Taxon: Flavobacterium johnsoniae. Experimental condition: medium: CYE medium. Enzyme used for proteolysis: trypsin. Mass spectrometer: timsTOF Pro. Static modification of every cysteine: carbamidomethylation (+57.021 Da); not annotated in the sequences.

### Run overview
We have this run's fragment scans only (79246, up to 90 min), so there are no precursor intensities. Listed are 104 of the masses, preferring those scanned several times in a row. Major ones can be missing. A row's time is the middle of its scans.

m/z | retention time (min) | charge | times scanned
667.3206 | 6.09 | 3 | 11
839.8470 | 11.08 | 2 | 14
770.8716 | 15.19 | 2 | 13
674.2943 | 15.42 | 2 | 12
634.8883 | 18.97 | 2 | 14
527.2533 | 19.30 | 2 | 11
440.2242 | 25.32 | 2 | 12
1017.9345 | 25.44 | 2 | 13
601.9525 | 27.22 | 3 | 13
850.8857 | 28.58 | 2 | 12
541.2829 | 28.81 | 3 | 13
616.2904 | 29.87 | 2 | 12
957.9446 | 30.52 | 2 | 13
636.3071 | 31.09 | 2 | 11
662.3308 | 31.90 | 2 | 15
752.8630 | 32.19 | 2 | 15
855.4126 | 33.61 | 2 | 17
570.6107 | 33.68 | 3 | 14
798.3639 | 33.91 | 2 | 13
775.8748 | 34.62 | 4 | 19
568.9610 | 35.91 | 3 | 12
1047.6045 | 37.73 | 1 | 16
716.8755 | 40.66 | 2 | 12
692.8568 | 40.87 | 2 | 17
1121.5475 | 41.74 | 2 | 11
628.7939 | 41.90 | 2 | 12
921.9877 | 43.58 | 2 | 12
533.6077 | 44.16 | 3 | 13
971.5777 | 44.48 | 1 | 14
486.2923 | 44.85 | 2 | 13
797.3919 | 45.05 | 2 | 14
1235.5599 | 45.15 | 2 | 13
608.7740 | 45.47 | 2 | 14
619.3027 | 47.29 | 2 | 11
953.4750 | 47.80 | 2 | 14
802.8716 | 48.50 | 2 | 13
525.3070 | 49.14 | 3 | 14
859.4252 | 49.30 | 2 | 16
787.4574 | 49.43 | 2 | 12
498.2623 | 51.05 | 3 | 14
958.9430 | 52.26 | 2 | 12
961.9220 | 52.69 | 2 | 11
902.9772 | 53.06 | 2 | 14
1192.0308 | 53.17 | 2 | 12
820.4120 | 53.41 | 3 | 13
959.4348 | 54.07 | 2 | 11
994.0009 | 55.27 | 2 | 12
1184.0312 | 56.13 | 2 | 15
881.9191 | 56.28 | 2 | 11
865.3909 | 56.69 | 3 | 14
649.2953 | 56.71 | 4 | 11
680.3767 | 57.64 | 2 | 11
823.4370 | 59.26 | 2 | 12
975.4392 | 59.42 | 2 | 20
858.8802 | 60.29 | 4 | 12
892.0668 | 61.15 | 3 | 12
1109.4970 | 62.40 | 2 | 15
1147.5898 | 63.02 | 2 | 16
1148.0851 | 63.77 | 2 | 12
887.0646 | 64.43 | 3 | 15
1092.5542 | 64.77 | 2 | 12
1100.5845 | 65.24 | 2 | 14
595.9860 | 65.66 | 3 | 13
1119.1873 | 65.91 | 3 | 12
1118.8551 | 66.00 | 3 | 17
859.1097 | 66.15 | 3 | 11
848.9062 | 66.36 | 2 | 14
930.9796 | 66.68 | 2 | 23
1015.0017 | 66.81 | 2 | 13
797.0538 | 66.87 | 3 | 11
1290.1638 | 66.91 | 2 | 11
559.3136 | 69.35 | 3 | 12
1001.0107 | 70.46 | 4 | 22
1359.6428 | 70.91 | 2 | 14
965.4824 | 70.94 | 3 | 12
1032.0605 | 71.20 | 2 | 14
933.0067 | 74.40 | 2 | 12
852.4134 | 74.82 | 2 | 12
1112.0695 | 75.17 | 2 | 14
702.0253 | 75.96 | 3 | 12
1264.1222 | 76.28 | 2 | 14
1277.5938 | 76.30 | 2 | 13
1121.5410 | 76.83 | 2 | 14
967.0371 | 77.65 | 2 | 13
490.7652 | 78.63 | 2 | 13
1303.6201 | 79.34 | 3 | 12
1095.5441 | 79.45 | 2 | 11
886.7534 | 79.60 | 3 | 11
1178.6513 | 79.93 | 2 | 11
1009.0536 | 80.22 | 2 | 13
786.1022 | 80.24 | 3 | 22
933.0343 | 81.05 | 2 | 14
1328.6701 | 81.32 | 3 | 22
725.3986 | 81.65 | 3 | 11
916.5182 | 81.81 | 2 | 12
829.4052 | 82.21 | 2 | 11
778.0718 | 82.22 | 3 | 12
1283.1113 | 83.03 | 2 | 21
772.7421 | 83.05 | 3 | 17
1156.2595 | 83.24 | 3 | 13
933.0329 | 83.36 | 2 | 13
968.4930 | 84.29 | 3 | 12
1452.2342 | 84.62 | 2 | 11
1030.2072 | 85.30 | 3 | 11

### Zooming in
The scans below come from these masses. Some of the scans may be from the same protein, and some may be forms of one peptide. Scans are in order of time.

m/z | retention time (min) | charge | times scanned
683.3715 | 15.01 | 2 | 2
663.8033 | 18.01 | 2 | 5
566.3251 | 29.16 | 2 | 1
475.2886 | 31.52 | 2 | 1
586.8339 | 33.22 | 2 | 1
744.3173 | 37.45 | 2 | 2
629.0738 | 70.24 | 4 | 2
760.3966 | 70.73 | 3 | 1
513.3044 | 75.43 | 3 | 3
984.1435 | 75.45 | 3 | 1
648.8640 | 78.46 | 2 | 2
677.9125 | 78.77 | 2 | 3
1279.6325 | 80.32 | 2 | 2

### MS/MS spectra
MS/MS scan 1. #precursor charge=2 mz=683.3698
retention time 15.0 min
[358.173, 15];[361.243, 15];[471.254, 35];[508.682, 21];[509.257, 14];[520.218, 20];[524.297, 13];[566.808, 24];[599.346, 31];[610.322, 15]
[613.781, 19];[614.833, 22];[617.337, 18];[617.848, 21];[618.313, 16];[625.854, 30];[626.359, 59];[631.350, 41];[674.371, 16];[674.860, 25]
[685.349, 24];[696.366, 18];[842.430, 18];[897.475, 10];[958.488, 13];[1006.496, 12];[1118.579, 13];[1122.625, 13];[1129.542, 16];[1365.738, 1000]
Labelled peaks:
b3	358.173
y3	361.243
b4	471.254
y4	524.297
b5	599.346
b10(2+)	610.322
y10-17(2+)	617.337
y10(2+)	625.854
p-18(2+)	674.371
p-17(2+)	674.860
b6-17	696.366
b7	842.430
b9	1118.579
y9	1122.625
p	1365.738
Interpretation: DKNLKNEYLTK
Posterior probability: 0.99

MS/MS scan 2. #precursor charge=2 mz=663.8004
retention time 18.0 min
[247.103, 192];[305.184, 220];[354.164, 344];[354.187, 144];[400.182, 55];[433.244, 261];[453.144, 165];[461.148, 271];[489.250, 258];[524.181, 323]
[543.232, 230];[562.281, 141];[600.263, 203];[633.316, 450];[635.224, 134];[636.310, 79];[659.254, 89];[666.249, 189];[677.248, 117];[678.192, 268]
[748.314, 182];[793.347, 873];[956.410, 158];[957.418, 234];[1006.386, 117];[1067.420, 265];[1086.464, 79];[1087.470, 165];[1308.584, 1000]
Labelled peaks:
y3	305.184
b3-17	354.164
AEQA internal	400.182
y4	433.244
EYC internal	453.144
EYCA internal	524.181
y9(2+)	543.232
y5	562.281
y6	633.316
b5-17	677.248
y7	793.347
y8	956.410
Interpretation: QLEYCAEQASK
Posterior probability: 0.99

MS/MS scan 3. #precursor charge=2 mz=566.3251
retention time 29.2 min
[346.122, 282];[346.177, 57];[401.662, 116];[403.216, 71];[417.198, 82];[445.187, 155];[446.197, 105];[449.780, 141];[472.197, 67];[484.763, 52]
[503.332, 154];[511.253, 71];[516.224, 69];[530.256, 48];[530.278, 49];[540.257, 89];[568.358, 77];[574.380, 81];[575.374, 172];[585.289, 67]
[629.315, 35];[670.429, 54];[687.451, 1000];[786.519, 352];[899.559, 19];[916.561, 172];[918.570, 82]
Labelled peaks:
b3	346.122
a4	417.198
b4	445.187
y8-17(2+)	449.780
y4	503.332
b5-18	540.257
b6	629.315
y6-17	670.429
y6	687.451
y7	786.519
Interpretation: TDEVIASLKR
Posterior probability: 0.90

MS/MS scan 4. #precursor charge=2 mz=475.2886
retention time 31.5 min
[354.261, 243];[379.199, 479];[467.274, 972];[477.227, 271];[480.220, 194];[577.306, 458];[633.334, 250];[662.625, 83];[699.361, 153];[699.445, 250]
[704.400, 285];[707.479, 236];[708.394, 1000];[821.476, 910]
Labelled peaks:
b6	704.400
y6	708.394
y7	821.476
Interpretation: KLYDIAVK
Posterior probability: 0.90

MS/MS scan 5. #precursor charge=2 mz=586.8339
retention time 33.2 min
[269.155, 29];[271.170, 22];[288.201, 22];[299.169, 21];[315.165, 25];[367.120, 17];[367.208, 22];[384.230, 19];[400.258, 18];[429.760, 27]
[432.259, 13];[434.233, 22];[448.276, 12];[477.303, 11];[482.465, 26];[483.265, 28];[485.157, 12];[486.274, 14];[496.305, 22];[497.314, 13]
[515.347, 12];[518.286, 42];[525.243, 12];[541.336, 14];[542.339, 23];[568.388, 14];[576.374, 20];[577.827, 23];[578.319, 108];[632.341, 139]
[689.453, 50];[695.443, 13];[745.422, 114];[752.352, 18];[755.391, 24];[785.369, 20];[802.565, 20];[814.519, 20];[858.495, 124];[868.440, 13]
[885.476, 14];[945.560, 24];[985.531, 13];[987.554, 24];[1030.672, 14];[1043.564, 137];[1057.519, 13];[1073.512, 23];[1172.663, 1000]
Labelled peaks:
b5(2+)	271.170
y2	288.201
b3	315.165
y7(2+)	429.760
b8-18(2+)	434.233
y4	518.286
b5	541.336
p-18(2+)	577.827
p-17(2+)	578.319
y5	632.341
y6	745.422
y7	858.495
b8-17	868.440
b8	885.476
y8	987.554
p	1172.663
Interpretation: KGELLNTELR
Posterior probability: 0.99

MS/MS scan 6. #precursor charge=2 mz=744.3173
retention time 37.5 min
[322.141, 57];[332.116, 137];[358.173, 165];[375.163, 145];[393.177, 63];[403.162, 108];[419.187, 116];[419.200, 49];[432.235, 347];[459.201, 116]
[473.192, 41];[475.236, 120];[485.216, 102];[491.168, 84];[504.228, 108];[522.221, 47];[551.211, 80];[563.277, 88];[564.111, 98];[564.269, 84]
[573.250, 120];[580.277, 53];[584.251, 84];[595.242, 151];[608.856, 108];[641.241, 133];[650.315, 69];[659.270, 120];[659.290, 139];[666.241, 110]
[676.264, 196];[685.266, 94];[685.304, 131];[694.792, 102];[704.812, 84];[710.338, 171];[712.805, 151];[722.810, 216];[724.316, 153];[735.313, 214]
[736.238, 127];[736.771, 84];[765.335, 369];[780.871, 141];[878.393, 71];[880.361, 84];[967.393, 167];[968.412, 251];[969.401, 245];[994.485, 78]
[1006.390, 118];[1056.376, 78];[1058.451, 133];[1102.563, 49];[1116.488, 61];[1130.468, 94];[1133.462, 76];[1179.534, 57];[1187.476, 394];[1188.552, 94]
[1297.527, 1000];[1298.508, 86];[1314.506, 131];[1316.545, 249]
Labelled peaks:
b4	358.173
y3	432.235
y4	563.277
y5	650.315
p-18(2+)	735.313
y6	765.335
y7	880.361
y8	967.393
y9	1130.468
y10	1187.476
y11-18	1297.527
y11-17	1298.508
Interpretation: TAQGYSDDSMWAR
Posterior probability: 0.99

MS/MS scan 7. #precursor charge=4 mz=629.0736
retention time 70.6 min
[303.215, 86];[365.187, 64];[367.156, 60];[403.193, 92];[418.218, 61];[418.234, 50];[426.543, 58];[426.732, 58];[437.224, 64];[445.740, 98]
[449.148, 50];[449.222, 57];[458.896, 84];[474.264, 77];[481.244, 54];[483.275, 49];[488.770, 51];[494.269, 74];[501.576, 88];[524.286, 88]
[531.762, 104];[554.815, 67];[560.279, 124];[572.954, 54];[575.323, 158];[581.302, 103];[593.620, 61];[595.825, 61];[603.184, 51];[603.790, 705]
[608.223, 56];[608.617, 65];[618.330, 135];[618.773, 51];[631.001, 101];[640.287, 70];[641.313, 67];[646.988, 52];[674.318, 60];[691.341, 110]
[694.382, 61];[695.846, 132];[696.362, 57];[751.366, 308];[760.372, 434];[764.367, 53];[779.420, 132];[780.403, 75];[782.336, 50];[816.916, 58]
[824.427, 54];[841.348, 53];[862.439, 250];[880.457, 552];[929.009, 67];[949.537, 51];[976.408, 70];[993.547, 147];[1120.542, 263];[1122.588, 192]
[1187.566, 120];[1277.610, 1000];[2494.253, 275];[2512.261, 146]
Labelled peaks: none
Interpretation: unknown

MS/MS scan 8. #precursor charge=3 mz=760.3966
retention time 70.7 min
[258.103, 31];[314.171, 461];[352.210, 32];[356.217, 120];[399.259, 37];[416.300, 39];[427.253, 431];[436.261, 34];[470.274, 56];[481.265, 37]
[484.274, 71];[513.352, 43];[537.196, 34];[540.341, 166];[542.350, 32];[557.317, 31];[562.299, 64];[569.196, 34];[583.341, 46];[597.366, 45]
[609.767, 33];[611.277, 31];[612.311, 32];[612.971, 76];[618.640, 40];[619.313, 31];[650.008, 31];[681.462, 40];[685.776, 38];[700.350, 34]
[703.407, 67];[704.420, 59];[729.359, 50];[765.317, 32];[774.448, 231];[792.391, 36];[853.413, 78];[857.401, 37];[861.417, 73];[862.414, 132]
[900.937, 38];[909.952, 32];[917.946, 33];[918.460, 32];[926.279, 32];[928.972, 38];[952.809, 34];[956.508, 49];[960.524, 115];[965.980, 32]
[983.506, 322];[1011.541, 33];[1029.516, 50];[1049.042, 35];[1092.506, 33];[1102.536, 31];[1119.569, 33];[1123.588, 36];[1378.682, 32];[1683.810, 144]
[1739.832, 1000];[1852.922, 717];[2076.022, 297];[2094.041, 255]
Labelled peaks:
b3	314.171
y6(2+)	352.210
LEL internal	356.217
a4	399.259
y3	416.300
b4	427.253
b5	540.341
y9(2+)	562.299
b6	597.366
y6	703.407
y7	774.448
y15-18(2+)	861.417
y16-18(2+)	917.946
y16-17(2+)	918.460
y8	960.524
y17(2+)	983.506
y9	1123.588
y15	1739.832
y16	1852.922
Interpretation: ALELIGTNTNEYWAAESLKR
Posterior probability: 0.90

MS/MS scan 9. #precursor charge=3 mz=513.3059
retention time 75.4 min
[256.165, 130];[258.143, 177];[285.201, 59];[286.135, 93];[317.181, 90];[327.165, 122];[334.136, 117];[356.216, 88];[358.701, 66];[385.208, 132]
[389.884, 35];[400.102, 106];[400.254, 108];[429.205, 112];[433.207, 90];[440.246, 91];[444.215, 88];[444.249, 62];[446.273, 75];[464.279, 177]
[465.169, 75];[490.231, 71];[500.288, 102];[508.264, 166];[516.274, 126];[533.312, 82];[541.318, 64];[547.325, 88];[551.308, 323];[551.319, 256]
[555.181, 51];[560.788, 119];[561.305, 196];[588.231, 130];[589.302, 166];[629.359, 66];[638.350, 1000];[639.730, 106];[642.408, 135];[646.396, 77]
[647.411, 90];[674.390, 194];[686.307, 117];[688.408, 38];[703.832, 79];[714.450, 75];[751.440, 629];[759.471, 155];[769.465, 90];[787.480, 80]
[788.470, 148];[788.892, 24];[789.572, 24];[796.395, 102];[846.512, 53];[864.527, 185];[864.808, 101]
Labelled peaks:
EGFV internal	433.207
y4	464.279
y5-18	533.312
y10-17(2+)	547.325
y5	551.319
y6	638.350
a6	646.396
b6	674.390
y7	751.440
b7-18	769.465
b7	787.480
y8-18	846.512
y8	864.527
Interpretation: IKEGFVLLSSGLFK
Posterior probability: 0.90

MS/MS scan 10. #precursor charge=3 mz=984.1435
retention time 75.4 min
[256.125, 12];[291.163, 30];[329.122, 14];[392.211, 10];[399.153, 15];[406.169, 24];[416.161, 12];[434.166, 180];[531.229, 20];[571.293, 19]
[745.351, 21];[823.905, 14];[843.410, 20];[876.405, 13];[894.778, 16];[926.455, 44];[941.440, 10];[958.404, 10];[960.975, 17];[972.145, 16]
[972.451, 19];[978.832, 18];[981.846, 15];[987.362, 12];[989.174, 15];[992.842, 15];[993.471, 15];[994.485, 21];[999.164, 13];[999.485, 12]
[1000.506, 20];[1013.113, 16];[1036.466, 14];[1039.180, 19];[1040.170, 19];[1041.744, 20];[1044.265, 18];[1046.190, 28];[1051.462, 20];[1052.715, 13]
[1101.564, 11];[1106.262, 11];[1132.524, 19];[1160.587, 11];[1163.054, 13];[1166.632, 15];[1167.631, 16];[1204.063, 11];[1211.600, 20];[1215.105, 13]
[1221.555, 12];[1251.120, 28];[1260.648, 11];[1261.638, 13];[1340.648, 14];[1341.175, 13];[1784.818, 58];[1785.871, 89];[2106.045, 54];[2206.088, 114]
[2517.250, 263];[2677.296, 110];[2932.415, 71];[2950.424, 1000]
Labelled peaks:
b3-18	256.125
b4-18	416.161
b4	434.166
b5	531.229
b7	745.351
y7	843.410
b19(2+)	941.440
y10	1166.632
y10 13C	1167.631
b24-18(2+)	1204.063
b18	1784.818
y21	2206.088
y24	2517.250
y25	2677.296
p	2950.424
Interpretation: SSVCPTLTANMGTGGHNVPLITTDFGFR
Posterior probability: 0.90

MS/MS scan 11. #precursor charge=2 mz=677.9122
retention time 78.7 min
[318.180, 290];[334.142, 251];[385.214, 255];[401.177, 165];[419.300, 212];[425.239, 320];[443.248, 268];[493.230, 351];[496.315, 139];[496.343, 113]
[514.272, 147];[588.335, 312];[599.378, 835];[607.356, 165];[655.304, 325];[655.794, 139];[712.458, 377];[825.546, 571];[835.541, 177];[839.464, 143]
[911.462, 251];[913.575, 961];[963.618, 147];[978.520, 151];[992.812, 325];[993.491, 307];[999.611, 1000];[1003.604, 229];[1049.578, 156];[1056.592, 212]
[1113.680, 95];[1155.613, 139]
Labelled peaks:
b4-18	425.239
b4	443.248
y5	599.378
y6	712.458
y7	825.546
y9	999.611
Interpretation: IEISSILPIIEK
Posterior probability: 0.90

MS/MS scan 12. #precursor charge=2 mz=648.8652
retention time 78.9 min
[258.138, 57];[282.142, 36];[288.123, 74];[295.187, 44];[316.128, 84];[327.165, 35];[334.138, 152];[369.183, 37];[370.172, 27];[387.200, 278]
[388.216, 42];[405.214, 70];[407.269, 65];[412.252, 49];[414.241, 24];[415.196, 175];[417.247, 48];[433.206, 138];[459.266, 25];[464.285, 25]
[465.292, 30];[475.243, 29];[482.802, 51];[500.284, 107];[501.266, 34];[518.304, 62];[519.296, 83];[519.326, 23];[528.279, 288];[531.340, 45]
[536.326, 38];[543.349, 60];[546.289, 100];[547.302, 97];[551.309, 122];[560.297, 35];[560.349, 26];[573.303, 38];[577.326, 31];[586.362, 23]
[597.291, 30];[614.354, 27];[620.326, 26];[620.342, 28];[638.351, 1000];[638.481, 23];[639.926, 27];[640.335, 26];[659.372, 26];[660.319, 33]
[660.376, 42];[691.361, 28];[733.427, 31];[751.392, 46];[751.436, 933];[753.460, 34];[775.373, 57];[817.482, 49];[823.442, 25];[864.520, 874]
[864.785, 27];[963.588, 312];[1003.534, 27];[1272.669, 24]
Compared with scan 9, this peptide measures about 241.18 Da lighter. Shared peaks include that scan's y4, y5, y6, y7 and y8. Moved by the same mass: that scan's b6 to 433.206 (b4 here), b7 to 546.289 (b5 here).
Labelled peaks:
b3-18	316.128
b3	334.138
a4	405.214
y3	407.269
b4-18	415.196
GFVL internal	417.247
b4	433.206
y4	464.285
b5-18	528.279
b5	546.289
y5	551.309
y6-18	620.342
y6	638.351
b6	659.372
y7-18	733.427
y7	751.436
y8	864.520
y9	963.588
b10	1003.534
Interpretation: EGFVLLSSGLFK
Posterior probability: 0.99

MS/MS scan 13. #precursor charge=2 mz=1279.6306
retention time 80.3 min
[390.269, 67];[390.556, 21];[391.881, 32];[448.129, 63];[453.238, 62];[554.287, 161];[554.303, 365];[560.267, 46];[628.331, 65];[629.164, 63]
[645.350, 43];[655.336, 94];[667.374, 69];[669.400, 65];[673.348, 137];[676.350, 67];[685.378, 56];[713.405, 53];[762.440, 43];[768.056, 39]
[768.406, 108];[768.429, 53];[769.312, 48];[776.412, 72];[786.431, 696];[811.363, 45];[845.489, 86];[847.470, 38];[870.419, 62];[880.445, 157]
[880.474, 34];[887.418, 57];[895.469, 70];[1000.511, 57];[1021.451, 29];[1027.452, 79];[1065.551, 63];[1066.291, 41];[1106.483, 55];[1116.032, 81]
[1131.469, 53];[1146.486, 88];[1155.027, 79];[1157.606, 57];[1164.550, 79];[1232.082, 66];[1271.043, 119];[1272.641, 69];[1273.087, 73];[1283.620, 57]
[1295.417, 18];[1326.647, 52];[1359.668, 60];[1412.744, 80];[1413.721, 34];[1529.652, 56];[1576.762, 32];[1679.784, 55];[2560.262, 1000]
Labelled peaks:
y5	554.303
b5	560.267
a6	645.350
b6-18	655.336
b6	673.348
b7-18	768.406
b7	786.431
y12	1326.647
b14	1679.784
Interpretation: LTTEDLIPYWDFNAPDIPNAPR
Posterior probability: 0.90

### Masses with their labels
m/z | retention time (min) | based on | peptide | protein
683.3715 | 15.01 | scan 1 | DKNLKNEYLTK | Candidate d-4,5 unsaturated beta-glycuronidase Glycoside hydrolase family 88 (A5FH92)
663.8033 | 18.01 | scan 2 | QLEYCAEQASK | Candidate d-4,5 unsaturated beta-glycuronidase Glycoside hydrolase family 88 (A5FH92)
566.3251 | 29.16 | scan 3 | TDEVIASLKR | DUF6377 domain-containing protein (A0A1J7BMT9)
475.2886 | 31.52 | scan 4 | KLYDIAVK | Candidate d-4,5 unsaturated beta-glycuronidase Glycoside hydrolase family 88 (A5FH92)
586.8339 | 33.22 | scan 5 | KGELLNTELR | DUF6377 domain-containing protein (A0A1J7BMT9)
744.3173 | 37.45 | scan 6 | TAQGYSDDSMWAR | Candidate d-4,5 unsaturated beta-glycuronidase Glycoside hydrolase family 88 (A5FH92)
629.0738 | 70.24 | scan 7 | unknown | -
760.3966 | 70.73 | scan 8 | ALELIGTNTNEYWAAESLKR | DUF6377 domain-containing protein (A0A1J7BMT9)
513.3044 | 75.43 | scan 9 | IKEGFVLLSSGLFK | DUF6377 domain-containing protein (A0A1J7BMT9)
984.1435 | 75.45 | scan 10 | SSVCPTLTANMGTGGHNVPLITTDFGFR | Cytosine-specific methyltransferase (A5FM76)
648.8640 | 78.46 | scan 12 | EGFVLLSSGLFK | DUF6377 domain-containing protein (A0A1J7BMT9)
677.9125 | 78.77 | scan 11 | IEISSILPIIEK | DUF6377 domain-containing protein (A0A1J7BMT9)
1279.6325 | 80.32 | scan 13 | LTTEDLIPYWDFNAPDIPNAPR | Candidate d-4,5 unsaturated beta-glycuronidase Glycoside hydrolase family 88 (A5FH92)

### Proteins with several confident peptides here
- Scans 1, 2, 4, 6 and 13: 5 peptides of Candidate d-4,5 unsaturated beta-glycuronidase Glycoside hydrolase family 88 (Fjoh_2406, A5FH92). These scans cover residues 32-42, 194-201, 235-247, 283-304 and 325-335 of its 392 residues.
- Scans 3, 5, 8, 9, 11 and 12: 6 peptides of DUF6377 domain-containing protein (BKM63_21200, A0A1J7BMT9). These scans cover residues 109-122, 179-198, 304-315, 418-427 and 470-479 of its 532 residues.